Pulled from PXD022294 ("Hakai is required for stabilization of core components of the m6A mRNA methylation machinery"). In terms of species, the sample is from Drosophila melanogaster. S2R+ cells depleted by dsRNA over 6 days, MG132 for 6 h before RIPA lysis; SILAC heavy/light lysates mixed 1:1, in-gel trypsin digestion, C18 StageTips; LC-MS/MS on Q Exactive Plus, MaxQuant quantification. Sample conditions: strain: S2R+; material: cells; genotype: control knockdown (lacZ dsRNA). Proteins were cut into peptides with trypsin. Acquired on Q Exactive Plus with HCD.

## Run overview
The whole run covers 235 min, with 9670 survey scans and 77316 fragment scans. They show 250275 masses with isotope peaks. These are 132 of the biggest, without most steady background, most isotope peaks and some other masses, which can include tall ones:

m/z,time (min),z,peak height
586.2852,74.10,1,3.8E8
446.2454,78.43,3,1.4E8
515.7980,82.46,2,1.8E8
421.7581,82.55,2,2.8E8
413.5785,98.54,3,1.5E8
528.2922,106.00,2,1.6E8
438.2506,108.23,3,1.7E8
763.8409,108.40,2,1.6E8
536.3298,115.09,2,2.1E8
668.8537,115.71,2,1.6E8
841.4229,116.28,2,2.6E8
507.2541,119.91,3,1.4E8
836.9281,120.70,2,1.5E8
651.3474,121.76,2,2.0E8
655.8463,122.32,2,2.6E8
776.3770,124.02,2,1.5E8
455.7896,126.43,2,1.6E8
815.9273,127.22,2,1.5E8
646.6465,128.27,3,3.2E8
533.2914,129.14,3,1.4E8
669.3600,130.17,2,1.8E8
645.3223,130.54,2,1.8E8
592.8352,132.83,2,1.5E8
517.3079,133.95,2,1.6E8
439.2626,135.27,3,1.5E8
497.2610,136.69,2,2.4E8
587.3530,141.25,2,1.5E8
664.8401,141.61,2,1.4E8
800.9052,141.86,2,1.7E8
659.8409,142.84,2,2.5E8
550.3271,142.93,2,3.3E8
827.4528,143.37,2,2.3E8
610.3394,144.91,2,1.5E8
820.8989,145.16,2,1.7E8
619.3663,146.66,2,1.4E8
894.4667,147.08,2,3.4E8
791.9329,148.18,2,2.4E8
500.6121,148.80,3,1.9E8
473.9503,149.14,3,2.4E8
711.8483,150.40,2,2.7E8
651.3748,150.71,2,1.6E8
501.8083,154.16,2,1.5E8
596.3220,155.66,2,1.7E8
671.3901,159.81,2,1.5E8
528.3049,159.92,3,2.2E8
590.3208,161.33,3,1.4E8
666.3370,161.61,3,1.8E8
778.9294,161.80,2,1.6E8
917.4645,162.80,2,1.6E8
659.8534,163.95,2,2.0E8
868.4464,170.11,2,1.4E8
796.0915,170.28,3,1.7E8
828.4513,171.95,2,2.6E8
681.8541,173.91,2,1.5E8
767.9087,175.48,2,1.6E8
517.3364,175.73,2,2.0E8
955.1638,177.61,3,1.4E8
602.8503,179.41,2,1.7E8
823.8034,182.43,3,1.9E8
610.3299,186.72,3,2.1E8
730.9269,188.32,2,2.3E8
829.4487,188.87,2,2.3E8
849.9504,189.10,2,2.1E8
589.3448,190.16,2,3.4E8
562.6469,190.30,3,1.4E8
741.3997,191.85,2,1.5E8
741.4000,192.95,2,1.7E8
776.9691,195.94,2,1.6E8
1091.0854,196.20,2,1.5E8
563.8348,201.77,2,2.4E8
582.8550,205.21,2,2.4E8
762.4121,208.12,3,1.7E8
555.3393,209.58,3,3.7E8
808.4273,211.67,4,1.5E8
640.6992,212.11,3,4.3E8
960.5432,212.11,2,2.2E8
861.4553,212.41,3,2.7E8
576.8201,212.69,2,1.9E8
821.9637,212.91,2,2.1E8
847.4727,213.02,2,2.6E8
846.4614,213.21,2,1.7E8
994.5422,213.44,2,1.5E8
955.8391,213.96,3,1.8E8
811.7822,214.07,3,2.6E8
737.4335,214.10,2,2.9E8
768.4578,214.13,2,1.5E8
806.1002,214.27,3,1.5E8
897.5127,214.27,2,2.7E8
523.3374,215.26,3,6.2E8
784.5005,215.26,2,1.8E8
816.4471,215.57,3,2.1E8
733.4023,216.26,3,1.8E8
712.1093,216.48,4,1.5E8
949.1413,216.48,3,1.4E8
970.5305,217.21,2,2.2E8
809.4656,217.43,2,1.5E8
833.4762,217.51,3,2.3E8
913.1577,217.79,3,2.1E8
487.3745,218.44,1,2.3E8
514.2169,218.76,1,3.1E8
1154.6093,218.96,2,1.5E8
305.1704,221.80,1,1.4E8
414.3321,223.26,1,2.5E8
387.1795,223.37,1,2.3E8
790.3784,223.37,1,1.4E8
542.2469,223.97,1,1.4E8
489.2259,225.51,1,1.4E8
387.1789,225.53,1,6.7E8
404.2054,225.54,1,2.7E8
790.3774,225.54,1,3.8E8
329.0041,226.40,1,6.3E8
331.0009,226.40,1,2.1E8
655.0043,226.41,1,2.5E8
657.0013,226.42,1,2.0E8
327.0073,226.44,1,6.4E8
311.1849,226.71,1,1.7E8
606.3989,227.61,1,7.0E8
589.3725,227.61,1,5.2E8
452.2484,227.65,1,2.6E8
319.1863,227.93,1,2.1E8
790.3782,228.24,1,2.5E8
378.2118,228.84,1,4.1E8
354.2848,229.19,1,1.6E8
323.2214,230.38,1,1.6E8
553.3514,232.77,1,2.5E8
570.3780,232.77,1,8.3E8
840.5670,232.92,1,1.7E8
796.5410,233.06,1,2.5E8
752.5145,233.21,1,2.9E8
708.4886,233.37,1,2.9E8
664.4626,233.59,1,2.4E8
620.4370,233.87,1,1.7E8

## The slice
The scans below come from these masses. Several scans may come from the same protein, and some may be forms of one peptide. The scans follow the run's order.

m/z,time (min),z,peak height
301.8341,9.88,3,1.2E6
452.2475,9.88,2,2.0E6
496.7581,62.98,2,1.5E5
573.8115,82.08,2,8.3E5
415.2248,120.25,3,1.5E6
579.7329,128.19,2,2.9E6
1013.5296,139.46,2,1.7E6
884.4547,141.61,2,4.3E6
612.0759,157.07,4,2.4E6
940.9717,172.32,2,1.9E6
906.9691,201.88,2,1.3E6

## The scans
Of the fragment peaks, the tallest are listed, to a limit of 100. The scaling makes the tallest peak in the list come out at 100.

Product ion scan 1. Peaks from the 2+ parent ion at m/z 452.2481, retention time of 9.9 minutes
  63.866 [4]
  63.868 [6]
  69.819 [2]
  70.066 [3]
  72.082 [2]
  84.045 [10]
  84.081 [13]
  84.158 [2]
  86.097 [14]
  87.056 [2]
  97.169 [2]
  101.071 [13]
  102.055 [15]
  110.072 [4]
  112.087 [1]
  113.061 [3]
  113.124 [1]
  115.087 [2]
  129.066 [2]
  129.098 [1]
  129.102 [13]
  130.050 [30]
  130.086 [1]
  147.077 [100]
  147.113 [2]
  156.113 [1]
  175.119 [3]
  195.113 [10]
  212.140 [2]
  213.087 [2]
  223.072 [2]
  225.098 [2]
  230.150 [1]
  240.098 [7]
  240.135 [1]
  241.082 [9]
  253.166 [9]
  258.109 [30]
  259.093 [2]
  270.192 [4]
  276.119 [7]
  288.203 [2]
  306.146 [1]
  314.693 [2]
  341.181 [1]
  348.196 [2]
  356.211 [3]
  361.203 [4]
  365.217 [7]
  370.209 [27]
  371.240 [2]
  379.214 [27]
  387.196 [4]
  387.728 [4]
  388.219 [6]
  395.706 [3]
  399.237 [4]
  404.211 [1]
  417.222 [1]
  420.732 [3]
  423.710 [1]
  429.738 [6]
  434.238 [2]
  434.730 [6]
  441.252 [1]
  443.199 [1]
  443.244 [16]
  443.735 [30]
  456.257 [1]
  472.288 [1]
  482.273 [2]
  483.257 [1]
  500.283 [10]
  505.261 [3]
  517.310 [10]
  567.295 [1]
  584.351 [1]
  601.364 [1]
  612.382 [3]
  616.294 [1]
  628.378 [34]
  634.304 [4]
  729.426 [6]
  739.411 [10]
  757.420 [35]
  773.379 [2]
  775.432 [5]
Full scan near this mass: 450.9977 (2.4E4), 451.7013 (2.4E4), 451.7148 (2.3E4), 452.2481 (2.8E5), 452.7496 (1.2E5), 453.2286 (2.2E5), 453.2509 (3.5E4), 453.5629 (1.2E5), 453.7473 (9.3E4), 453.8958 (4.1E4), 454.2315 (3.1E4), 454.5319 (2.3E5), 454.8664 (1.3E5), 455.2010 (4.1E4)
Best hit: LRETKEQ 0.99
Source protein: Large ribosomal subunit protein eL43 (RpL37A, Q9VMU4)
Peak labels:
imm. E-H2O: 84.045
imm. K-NH3: 84.081
imm. L/I: 86.097
imm. Q: 101.071
imm. E: 102.055
imm. R-NH3: 112.087
y1-H2O: 129.066
y1-NH3: 130.050
y1: 147.077
TK-H2O internal: 212.140
TK internal: 230.150
b2-NH3: 253.166
y2-H2O: 258.109
y2-NH3: 259.093
b2: 270.192
y2: 276.119
b5^2: 314.693
b6-H2O^2: 370.209
a3: 371.240
b6^2: 379.214
y6-NH3^2: 387.196
y6^2: 395.706
b3: 399.237
y3: 404.211
parent-H2O^2: 443.244
parent-NH3^2: 443.735
a4: 472.288
b4-H2O: 482.273
b4-NH3: 483.257
b4: 500.283
y4: 505.261
y5-H2O: 616.294
b5: 628.378
y5: 634.304
a6: 729.426
b6-H2O: 739.411
b6: 757.420
y6-NH3: 773.379

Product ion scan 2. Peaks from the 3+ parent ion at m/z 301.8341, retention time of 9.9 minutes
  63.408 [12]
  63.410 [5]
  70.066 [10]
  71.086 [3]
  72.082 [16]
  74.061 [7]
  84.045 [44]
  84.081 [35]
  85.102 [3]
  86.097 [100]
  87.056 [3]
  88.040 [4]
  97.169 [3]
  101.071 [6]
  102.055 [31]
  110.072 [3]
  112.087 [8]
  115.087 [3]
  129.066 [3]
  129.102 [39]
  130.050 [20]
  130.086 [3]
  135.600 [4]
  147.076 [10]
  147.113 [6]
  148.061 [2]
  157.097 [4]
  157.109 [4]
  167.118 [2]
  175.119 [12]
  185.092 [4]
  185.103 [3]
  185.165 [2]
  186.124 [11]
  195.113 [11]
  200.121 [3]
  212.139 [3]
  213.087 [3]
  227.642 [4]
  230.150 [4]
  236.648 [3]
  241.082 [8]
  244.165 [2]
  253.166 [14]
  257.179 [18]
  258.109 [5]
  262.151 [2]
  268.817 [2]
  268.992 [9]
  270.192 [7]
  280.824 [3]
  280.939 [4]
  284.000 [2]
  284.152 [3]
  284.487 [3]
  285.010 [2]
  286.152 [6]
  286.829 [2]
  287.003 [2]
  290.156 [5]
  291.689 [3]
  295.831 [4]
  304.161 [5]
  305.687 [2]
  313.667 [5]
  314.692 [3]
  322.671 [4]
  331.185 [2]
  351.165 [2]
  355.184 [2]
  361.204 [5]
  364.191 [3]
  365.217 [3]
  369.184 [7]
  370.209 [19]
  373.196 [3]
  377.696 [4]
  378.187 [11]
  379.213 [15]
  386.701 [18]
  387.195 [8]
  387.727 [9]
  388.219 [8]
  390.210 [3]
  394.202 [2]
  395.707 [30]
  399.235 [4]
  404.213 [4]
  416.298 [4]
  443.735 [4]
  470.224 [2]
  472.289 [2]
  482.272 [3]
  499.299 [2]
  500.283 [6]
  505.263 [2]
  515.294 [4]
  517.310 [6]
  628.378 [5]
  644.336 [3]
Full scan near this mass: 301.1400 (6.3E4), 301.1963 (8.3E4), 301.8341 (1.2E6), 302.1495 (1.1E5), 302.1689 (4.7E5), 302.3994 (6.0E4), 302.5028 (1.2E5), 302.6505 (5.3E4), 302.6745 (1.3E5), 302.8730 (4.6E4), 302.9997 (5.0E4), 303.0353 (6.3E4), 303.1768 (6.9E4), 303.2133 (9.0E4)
Same neutral mass as scan 1, at another charge and at about the same time. Recurring here: that scan's b4, b5, b5^2, b6^2, y1, y3, y4 and y6^2.
Best hit: LRETKEQ 0.99
Source protein: Large ribosomal subunit protein eL43 (RpL37A, Q9VMU4)
Peak labels:
imm. T: 74.061
imm. E-H2O: 84.045
imm. K-NH3: 84.081
imm. L/I: 86.097
imm. Q: 101.071
imm. E: 102.055
imm. R-NH3: 112.087
y1-H2O: 129.066
y1-NH3: 130.050
b2^2: 135.600
y1: 147.076
b3^2: 200.121
b2-NH3: 253.166
y2-H2O: 258.109
b2: 270.192
parent-H2O^3: 295.831
b5-H2O^2: 305.687
b5^2: 314.692
b6-H2O^2: 370.209
b6^2: 379.213
y6-H2O^2: 386.701
y6^2: 395.707
b3: 399.235
y3: 404.213
a4: 472.289
b4-H2O: 482.272
b4: 500.283
y4: 505.263
RETK internal: 515.294
b5: 628.378

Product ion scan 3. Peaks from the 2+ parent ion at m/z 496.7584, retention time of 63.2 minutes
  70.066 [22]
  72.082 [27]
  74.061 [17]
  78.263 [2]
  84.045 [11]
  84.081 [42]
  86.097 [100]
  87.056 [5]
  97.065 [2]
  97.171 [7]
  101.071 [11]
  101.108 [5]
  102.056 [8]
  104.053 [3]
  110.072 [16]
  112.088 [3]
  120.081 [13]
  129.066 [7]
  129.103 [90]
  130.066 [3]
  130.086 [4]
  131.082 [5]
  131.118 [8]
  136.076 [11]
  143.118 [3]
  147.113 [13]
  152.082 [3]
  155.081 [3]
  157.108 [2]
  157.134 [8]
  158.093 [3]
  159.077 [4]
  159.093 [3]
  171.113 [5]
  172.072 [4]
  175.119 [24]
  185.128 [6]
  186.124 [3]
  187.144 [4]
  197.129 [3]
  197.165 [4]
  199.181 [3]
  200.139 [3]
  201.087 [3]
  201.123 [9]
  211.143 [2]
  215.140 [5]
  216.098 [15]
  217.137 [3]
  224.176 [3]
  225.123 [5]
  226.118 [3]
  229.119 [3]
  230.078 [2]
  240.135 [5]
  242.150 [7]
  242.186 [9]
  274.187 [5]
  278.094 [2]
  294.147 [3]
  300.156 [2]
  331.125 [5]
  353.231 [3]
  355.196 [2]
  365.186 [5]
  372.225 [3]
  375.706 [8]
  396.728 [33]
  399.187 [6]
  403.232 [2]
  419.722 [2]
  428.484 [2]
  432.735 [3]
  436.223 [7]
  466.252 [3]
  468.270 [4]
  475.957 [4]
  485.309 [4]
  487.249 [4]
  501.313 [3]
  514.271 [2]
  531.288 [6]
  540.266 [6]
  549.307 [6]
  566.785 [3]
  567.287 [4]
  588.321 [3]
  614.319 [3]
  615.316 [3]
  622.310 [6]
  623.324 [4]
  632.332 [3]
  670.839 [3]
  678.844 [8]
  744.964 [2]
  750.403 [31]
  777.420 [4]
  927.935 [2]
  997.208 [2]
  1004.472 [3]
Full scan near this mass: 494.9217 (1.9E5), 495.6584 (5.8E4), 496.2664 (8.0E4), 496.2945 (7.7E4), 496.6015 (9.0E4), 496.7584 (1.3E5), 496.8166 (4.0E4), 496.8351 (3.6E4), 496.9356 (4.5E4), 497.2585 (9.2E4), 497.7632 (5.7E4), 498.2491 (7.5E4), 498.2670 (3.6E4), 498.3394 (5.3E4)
Best hit: TNDLLAAM(ox)K 0.99
Source protein: Helicase with zinc finger, isoform B (Helz, Q9VUH9)
Peak labels:
a1: 74.061
imm. K-NH3: 84.081
imm. L/I: 86.097
imm. N: 87.056
imm. K: 101.108
imm. M: 104.053
y1-H2O: 129.103
y1-NH3: 130.086
y1: 147.113
b2: 216.098
y2: 294.147
b3: 331.125
y3: 365.186
y4-CH4SO: 372.225
y4: 436.223
y5-CH4SO: 485.309
b5-NH3: 540.266
y5: 549.307
y7: 777.420

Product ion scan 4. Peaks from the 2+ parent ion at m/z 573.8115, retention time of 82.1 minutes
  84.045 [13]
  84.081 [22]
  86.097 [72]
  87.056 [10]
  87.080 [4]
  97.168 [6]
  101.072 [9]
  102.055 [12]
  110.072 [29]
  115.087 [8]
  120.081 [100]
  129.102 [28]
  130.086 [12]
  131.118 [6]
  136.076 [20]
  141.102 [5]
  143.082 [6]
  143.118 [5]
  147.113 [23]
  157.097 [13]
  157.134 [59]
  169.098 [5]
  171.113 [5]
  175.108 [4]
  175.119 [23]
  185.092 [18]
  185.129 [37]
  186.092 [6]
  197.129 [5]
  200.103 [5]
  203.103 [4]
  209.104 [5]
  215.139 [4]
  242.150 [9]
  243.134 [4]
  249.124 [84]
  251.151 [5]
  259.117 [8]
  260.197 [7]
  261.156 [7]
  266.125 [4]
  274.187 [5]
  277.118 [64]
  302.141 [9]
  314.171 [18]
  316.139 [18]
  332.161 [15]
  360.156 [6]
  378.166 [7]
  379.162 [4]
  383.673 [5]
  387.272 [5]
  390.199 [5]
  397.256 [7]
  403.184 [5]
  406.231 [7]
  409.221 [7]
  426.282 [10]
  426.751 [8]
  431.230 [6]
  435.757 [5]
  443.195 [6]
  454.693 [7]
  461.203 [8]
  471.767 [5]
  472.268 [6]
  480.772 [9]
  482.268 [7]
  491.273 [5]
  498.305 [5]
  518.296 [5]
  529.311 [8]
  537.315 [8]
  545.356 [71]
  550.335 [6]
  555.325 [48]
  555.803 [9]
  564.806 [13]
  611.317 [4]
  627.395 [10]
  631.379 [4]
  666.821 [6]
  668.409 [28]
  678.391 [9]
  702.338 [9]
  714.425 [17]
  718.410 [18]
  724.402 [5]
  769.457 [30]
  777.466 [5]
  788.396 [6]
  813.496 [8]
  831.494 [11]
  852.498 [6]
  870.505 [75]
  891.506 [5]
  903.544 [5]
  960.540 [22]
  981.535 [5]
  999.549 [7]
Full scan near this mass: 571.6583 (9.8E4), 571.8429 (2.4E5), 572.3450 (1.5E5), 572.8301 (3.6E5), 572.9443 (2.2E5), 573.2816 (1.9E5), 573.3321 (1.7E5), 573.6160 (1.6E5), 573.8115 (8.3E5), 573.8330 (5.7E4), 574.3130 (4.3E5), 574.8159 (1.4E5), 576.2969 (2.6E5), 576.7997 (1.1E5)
Best hit: FETTIGTHLK 0.99
Source protein: Helicase with zinc finger, isoform B (Helz, Q9VUH9)
Peak labels:
imm. E-H2O: 84.045
imm. K-NH3: 84.081
imm. L/I: 86.097
imm. E: 102.055
imm. H: 110.072
imm. F: 120.081
y1-H2O: 129.102
y1-NH3: 130.086
IG-CO internal: 143.118
y1: 147.113
IG internal: 171.113
TT-CO internal: 175.108
TT-H2O internal: 185.092
TI-H2O internal: 197.129
TT internal: 203.103
TI internal: 215.139
a2: 249.124
HL internal: 251.151
y2: 260.197
b2: 277.118
b3-H2O: 360.156
b3: 378.166
y3: 397.256
IGTH internal: 409.221
y8-H2O^2: 426.751
y8^2: 435.757
b4-H2O: 461.203
y9-H2O^2: 491.273
y4: 498.305
y5-H2O: 537.315
y5: 555.325
parent-H2O^2: 564.806
y6: 668.409
y7: 769.457
y8-H2O: 852.498
y8: 870.505
y9-H2O: 981.535
y9: 999.549
Probably co-isolated: AIELSLKENK [z=2] - b2 185.129, y2 261.156, b3 314.171, y3 390.199, y4 518.296, y5 631.379, y6 718.410, y7 831.494, y8 960.540

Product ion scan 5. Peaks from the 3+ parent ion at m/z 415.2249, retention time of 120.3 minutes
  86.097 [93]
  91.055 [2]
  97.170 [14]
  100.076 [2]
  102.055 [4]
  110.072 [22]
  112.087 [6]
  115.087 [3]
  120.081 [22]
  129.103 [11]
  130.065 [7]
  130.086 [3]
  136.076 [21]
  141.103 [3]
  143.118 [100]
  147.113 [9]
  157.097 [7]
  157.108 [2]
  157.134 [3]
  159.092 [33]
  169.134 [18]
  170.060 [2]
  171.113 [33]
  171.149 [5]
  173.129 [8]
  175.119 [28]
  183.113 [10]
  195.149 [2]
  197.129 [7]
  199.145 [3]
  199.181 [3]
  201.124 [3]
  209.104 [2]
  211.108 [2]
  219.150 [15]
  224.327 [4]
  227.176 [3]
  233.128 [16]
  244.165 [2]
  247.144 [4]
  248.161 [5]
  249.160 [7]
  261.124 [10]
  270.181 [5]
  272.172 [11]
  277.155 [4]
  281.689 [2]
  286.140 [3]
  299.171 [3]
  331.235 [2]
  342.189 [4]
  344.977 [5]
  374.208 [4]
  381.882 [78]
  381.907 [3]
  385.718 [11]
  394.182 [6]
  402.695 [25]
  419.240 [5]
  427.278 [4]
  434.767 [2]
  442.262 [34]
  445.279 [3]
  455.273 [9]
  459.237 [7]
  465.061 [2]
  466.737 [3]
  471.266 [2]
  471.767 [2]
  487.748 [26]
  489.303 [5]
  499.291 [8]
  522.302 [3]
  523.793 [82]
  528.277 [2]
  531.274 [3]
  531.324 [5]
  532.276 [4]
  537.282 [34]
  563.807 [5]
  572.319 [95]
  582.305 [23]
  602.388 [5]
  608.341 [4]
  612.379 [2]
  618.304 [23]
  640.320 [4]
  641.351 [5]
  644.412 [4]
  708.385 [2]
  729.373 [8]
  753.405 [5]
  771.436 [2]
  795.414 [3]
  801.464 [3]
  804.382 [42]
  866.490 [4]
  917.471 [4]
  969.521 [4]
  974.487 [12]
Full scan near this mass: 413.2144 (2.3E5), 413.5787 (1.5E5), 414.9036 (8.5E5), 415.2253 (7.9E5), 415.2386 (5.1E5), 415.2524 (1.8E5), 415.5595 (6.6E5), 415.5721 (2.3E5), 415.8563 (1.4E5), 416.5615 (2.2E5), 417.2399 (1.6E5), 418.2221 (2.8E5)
Best hit: AVVGIWSC(nem)KR 0.99
Source protein: Large ribosomal subunit protein eL43 (RpL37A, Q9VMU4)
Peak labels:
imm. L/I: 86.097
imm. R-NH3: 112.087
a2: 143.118
y1-H2O: 157.108
imm. W: 159.092
b2: 171.113
y1: 175.119
b3: 270.181
y5-NH3^2: 394.182
y5^2: 402.695
y6^2: 459.237
y7^2: 487.748
y8-H2O^2: 528.277
y3: 531.274
y8^2: 537.282
y4: 618.304
y5: 804.382
y6: 917.471
y7: 974.487

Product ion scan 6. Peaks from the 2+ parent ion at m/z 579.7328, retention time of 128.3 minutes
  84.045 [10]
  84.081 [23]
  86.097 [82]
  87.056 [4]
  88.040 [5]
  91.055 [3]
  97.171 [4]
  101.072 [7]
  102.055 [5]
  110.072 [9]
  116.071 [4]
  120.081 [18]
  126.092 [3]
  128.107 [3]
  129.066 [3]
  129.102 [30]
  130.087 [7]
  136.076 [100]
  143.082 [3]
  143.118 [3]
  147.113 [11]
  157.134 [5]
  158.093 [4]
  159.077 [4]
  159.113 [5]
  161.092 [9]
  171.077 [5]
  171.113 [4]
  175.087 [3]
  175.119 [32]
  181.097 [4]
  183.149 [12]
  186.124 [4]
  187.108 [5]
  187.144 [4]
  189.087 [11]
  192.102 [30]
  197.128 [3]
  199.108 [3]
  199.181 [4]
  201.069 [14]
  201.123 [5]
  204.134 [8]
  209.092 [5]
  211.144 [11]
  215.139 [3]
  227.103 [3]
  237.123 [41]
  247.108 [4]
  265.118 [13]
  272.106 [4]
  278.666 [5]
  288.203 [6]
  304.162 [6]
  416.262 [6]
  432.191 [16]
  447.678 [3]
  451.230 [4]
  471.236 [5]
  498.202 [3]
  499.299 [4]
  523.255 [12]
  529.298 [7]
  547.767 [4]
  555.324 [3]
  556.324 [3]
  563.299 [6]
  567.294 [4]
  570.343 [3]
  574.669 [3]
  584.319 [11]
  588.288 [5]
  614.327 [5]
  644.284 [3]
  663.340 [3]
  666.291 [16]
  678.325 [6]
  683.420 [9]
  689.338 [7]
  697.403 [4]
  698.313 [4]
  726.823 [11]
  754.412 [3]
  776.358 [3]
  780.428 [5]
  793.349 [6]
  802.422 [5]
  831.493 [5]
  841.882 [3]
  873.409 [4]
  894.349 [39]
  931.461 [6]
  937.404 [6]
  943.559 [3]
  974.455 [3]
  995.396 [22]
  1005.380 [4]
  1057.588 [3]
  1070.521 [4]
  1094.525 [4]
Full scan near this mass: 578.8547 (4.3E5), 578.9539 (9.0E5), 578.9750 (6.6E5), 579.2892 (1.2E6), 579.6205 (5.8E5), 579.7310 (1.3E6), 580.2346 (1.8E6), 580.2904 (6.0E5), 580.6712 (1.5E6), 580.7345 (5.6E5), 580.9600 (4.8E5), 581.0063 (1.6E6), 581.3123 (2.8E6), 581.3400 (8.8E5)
Best hit: YTC(nem)SFC(nem)GK 0.99
Source protein: Large ribosomal subunit protein eL43 (RpL37A, Q9VMU4)
Peak labels:
imm. K-NH3: 84.081
imm. F: 120.081
y1-H2O: 129.102
y1-NH3: 130.087
imm. Y: 136.076
y1: 147.113
y2-H2O: 186.124
y2-NH3: 187.108
y2: 204.134
a2: 237.123
b2-H2O: 247.108
b2: 265.118
y3: 432.191
y6^2: 447.678
y7^2: 498.202
y5: 666.291
y6: 894.349
y7: 995.396

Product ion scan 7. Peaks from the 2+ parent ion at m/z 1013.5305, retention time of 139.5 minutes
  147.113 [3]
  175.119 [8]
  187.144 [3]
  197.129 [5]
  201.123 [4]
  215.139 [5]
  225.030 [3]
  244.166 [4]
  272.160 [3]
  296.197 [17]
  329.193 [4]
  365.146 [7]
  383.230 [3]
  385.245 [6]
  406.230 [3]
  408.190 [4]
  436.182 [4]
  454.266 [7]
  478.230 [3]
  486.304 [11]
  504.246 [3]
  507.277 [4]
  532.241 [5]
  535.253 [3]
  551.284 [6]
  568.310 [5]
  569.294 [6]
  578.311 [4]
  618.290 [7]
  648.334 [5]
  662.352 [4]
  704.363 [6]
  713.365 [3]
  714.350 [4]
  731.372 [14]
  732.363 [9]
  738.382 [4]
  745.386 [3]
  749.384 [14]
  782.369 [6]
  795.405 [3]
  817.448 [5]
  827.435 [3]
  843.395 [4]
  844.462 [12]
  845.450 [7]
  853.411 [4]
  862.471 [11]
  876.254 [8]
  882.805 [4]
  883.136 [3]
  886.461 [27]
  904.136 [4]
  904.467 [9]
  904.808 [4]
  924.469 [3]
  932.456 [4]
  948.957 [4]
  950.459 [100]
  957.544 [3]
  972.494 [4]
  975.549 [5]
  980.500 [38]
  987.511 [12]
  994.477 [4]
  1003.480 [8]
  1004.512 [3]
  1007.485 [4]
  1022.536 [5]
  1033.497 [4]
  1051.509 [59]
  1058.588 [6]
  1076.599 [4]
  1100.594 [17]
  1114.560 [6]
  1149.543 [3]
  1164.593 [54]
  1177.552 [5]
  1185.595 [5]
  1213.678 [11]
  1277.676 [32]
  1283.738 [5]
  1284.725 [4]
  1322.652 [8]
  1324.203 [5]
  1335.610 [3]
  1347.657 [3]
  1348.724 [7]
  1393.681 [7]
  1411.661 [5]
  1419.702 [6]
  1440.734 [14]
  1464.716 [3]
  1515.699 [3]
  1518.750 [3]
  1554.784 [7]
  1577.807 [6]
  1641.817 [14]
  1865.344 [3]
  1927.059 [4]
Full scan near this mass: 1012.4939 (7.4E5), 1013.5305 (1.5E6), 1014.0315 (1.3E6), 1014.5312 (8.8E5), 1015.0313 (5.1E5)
Best hit: LTVASNYILTPAGM(ox)ATSTAK 0.99
Source protein: Helicase with zinc finger, isoform B (Helz, Q9VUH9)
Peak labels:
y1: 147.113
a2: 187.144
b2-H2O: 197.129
y2-NH3: 201.123
b2: 215.139
TVA internal: 272.160
b3-H2O: 296.197
SNY internal: 365.146
LTPA internal: 383.230
b4: 385.245
y4: 406.230
ASNY internal: 436.182
b5-H2O: 454.266
SNYI internal: 478.230
y5: 507.277
b6-H2O: 568.310
b6-NH3: 569.294
y6: 578.311
b7-H2O: 731.372
b7-NH3: 732.363
b7: 749.384
y8: 782.369
b8-H2O: 844.462
y9: 853.411
b8: 862.471
y10-CH4SO: 886.461
y10-H2O: 932.456
y10: 950.459
b9-H2O: 957.544
b9: 975.549
y11-CH4SO: 987.511
y11-H2O: 1033.497
y11: 1051.509
b10-H2O: 1058.588
b10: 1076.599
y12-CH4SO: 1100.594
y12: 1164.593
y13-CH4SO: 1213.678
y13: 1277.676
y14: 1440.734
y15: 1554.784
y16-CH4SO: 1577.807
y16: 1641.817

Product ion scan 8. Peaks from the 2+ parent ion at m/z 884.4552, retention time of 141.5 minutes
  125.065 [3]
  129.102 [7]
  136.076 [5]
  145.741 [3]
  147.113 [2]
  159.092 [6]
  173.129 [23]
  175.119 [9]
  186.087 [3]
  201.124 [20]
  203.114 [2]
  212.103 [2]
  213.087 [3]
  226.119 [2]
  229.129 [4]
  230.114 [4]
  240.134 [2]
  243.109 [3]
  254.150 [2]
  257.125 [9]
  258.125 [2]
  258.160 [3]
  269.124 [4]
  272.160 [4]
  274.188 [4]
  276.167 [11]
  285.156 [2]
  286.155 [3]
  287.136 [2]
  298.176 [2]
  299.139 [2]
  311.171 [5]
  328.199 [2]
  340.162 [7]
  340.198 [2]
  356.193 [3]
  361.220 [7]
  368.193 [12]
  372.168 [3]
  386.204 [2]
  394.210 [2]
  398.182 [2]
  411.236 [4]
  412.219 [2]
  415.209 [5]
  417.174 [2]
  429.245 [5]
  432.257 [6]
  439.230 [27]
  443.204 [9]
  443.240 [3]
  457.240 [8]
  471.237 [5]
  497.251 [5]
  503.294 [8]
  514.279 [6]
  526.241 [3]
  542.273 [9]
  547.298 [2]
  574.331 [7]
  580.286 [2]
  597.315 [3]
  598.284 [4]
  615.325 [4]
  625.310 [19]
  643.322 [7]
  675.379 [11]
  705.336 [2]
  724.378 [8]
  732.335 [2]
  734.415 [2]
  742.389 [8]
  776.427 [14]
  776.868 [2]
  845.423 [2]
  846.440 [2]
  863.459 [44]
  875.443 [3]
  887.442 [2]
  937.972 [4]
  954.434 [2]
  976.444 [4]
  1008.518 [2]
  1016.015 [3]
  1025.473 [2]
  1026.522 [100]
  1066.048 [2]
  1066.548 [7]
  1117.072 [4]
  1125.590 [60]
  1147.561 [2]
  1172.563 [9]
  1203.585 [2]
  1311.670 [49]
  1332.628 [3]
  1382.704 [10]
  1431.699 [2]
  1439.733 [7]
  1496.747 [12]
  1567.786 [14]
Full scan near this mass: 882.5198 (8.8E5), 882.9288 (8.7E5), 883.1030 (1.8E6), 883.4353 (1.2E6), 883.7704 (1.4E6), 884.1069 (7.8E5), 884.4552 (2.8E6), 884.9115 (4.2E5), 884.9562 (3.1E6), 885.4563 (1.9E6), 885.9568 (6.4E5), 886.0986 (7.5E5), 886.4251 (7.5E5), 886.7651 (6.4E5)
Best hit: TVAGGAWVYSTTAAASVR 0.99
Source protein: Large ribosomal subunit protein eL43 (RpL37A, Q9VMU4)
Peak labels:
imm. Y: 136.076
imm. W: 159.092
a2: 173.129
y1: 175.119
AGG internal: 186.087
b2: 201.124
AAS-H2O internal: 212.103
AAS internal: 230.114
b3-H2O: 254.150
AGGA internal: 257.125
AW internal: 258.125
WV-CO internal: 258.160
b3: 272.160
y2: 274.188
VAGG internal: 285.156
WV internal: 286.155
b4-H2O: 311.171
y3: 361.220
b5-H2O: 368.193
GGAW internal: 372.168
b5: 386.204
a6: 429.245
y4: 432.257
b6-H2O: 439.230
b6: 457.240
y5: 503.294
y6: 574.331
a7: 615.325
b7-H2O: 625.310
b7: 643.322
y7: 675.379
b8-H2O: 724.378
b8: 742.389
y8: 776.427
y9-NH3: 846.440
y9: 863.459
parent-H2O^2: 875.443
b9-H2O: 887.442
y10-H2O: 1008.518
y10: 1026.522
y11: 1125.590
y12: 1311.670
y13: 1382.704
y14: 1439.733
y15: 1496.747
y16: 1567.786

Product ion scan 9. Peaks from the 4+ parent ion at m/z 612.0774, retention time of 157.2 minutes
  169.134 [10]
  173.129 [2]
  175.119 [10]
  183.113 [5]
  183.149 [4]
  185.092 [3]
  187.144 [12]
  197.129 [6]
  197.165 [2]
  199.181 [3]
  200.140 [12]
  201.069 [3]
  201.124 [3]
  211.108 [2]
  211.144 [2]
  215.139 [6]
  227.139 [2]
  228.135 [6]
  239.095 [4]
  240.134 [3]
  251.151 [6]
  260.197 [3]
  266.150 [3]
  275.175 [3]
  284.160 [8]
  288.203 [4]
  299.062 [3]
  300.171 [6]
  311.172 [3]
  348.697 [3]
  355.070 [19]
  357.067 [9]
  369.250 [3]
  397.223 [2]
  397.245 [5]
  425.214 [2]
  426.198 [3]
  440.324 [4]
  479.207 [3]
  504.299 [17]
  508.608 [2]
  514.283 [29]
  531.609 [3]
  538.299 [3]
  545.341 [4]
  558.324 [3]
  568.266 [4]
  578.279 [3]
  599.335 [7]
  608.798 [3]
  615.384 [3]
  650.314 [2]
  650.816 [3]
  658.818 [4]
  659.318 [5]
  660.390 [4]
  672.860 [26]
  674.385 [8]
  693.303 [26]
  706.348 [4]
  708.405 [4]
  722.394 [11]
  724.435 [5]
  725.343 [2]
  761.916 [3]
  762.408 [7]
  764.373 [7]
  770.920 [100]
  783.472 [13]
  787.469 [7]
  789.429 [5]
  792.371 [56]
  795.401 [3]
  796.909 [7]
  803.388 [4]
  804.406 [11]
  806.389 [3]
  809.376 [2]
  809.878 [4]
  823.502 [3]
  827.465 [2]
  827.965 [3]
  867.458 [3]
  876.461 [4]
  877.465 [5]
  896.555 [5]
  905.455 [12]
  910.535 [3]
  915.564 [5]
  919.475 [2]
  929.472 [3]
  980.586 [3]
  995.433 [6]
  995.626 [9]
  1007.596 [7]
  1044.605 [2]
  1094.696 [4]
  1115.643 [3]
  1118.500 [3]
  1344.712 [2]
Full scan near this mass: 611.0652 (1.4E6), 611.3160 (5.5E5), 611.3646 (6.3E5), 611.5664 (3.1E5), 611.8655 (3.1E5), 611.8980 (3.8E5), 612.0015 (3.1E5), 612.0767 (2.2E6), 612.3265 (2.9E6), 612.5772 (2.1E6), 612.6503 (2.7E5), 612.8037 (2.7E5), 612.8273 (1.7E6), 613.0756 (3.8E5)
Best hit: HLC(nem)VDVLPVNDAEKIEEIKR 0.99
Source protein: Helicase with zinc finger, isoform B (Helz, Q9VUH9)
Peak labels:
PV-CO internal: 169.134
y1: 175.119
LP-CO internal: 183.149
PV internal: 197.129
y3-NH3^2: 200.140
LP internal: 211.144
b2: 251.151
PVN internal: 311.172
PVND internal: 426.198
b3: 479.207
y13^3: 514.283
y4: 545.341
y9^2: 558.324
b4: 578.279
y11^2: 672.860
y5: 674.385
b5: 693.303
y12^2: 722.394
y13-H2O^2: 761.916
y13-NH3^2: 762.408
a6: 764.373
y13^2: 770.920
y6: 787.469
b6: 792.371
y14^2: 827.465
y14^2 M+1: 827.965
a7: 877.465
b7: 905.455
y7: 915.564
y8: 1044.605
y9: 1115.643
y11: 1344.712

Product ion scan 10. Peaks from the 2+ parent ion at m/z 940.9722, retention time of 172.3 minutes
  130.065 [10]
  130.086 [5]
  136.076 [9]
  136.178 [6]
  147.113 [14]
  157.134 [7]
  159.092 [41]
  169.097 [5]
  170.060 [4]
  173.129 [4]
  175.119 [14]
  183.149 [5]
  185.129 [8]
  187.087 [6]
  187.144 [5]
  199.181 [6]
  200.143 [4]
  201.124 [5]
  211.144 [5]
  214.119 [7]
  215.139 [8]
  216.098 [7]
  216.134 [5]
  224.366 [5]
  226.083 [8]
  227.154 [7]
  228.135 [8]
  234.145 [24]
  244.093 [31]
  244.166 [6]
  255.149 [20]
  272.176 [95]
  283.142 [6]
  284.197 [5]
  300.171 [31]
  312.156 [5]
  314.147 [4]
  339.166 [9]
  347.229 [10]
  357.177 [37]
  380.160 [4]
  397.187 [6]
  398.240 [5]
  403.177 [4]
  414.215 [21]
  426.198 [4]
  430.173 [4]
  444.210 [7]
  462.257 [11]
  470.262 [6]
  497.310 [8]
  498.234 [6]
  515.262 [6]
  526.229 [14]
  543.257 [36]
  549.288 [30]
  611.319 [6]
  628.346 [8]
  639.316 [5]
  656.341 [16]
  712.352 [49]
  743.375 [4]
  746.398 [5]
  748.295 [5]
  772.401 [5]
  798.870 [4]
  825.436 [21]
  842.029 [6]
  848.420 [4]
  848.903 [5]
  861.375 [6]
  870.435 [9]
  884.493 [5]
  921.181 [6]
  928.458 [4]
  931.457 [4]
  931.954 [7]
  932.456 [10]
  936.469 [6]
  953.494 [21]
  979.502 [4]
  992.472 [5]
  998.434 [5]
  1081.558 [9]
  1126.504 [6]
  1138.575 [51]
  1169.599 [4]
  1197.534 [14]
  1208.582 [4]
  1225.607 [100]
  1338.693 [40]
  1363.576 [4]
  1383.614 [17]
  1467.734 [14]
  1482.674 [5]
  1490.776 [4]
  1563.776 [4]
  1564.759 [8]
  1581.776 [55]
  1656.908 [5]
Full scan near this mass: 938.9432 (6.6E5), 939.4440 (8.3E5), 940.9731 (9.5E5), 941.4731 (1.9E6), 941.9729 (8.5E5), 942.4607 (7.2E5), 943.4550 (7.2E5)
Best hit: WINELSGQQIYSDISK 0.99
Source protein: Helicase with zinc finger, isoform B (Helz, Q9VUH9)
Peak labels:
y1-NH3: 130.086
imm. Y: 136.076
y1: 147.113
imm. W: 159.092
LS-CO internal: 173.129
LS internal: 201.124
NE-CO internal: 216.098
y2-H2O: 216.134
NE-H2O internal: 226.083
IN internal: 228.135
y2: 234.145
NE internal: 244.093
a2: 272.176
b2: 300.171
GQQ internal: 314.147
INE-H2O internal: 339.166
y3: 347.229
INE internal: 357.177
b3-NH3: 397.187
b3: 414.215
NELS internal: 444.210
y4: 462.257
INEL internal: 470.262
a4: 515.262
b4-NH3: 526.229
b4: 543.257
y5: 549.288
a5: 628.346
b5-NH3: 639.316
b5: 656.341
y6: 712.352
b6: 743.375
y7: 825.436
b8: 928.458
parent-NH3^2: 932.456
y8-NH3: 936.469
y8: 953.494
y9: 1081.558
y10: 1138.575
b10: 1169.599
y11-NH3: 1208.582
y11: 1225.607
y12: 1338.693
y13: 1467.734
y14-H2O: 1563.776
y14-NH3: 1564.759
y14: 1581.776
Probably co-isolated: ALVNVWAQHLSEEC(nem)R [z=2] - y1 175.119, b2 185.129, b3 284.197, b4 398.240, y2 403.177, b5 497.310, y5 748.295, y6 861.375, y7 998.434, y9 1197.534, y10 1383.614, y11 1482.674

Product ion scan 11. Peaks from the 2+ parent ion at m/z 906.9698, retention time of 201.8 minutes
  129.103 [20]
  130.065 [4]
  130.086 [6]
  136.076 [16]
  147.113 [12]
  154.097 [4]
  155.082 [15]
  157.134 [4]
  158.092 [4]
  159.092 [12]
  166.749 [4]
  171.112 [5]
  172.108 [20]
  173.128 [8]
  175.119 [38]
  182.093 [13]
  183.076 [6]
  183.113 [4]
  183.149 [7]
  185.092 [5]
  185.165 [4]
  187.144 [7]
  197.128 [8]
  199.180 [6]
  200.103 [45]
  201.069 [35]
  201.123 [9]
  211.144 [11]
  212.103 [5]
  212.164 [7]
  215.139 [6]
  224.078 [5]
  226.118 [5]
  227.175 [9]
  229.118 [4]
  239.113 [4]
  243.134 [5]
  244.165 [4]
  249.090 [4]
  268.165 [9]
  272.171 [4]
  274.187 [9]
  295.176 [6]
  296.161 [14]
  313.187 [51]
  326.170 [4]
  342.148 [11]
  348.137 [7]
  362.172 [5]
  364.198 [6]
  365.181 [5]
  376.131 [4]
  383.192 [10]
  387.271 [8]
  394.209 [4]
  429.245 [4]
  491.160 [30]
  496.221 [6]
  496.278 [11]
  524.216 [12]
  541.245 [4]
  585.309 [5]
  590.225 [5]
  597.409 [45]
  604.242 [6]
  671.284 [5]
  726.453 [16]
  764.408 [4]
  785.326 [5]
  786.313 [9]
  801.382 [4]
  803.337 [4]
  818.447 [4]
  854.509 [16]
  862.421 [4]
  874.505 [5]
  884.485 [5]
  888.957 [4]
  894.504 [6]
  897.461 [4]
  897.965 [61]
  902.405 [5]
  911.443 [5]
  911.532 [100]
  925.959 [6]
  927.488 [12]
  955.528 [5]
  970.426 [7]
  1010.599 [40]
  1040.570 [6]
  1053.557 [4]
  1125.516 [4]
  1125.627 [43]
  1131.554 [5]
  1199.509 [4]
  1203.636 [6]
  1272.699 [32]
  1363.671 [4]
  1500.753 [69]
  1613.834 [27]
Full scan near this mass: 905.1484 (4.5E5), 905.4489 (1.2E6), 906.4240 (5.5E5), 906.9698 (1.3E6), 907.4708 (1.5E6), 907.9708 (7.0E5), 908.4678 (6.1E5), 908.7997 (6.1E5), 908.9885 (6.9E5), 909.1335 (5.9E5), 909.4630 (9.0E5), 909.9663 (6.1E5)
Best hit: QAIC(nem)FDVGQEPLLVR 0.99
Source protein: Helicase with zinc finger, isoform B (Helz, Q9VUH9)
Peak labels:
y1-NH3: 158.092
a2: 172.108
y1: 175.119
b2-H2O: 182.093
b2-NH3: 183.076
PL-CO internal: 183.149
LL-CO internal: 199.180
b2: 200.103
PL internal: 211.144
LL internal: 227.175
y2: 274.187
b3-H2O: 295.176
b3-NH3: 296.161
b3: 313.187
IC(nem) internal: 342.148
C(nem)F-CO internal: 348.137
FDV internal: 362.172
C(nem)F internal: 376.131
y3: 387.271
C(nem)FD internal: 491.160
b4-NH3: 524.216
b4: 541.245
C(nem)FDV internal: 590.225
y5: 597.409
IC(nem)FD internal: 604.242
b5-NH3: 671.284
y6: 726.453
b6-H2O: 785.326
b6-NH3: 786.313
b6: 803.337
y7: 854.509
y8-NH3: 894.504
parent-H2O^2: 897.965
b7: 902.405
y8: 911.532
y9: 1010.599
y10: 1125.627
b10-NH3: 1199.509
y11: 1272.699
y12: 1500.753
y13: 1613.834

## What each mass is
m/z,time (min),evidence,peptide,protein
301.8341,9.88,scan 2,LRETKEQ,RpL37A
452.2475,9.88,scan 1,LRETKEQ,RpL37A
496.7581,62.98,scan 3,TNDLLAAM(ox)K,Helz
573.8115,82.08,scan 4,FETTIGTHLK,Helz
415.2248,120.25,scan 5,AVVGIWSC(nem)KR,RpL37A
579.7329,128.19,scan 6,YTC(nem)SFC(nem)GK,RpL37A
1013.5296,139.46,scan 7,LTVASNYILTPAGM(ox)ATSTAK,Helz
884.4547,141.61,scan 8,TVAGGAWVYSTTAAASVR,RpL37A
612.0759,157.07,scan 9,HLC(nem)VDVLPVNDAEKIEEIKR,Helz
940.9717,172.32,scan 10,WINELSGQQIYSDISK,Helz
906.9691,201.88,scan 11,QAIC(nem)FDVGQEPLLVR,Helz

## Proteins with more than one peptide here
- Scans 1, 2, 5, 6 and 8: 4 peptides of Large ribosomal subunit protein eL43 (RpL37A, Q9VMU4). These scans cover residues 37-44, 50-59, 63-80 and 86-92 of its 92 residues.
- Scans 3, 4, 7, 9, 10 and 11: 6 peptides of Helicase with zinc finger, isoform B (Helz, Q9VUH9). These scans cover residues 119-134, 245-253, 512-546, 566-575 and 646-665 of its 2103 residues.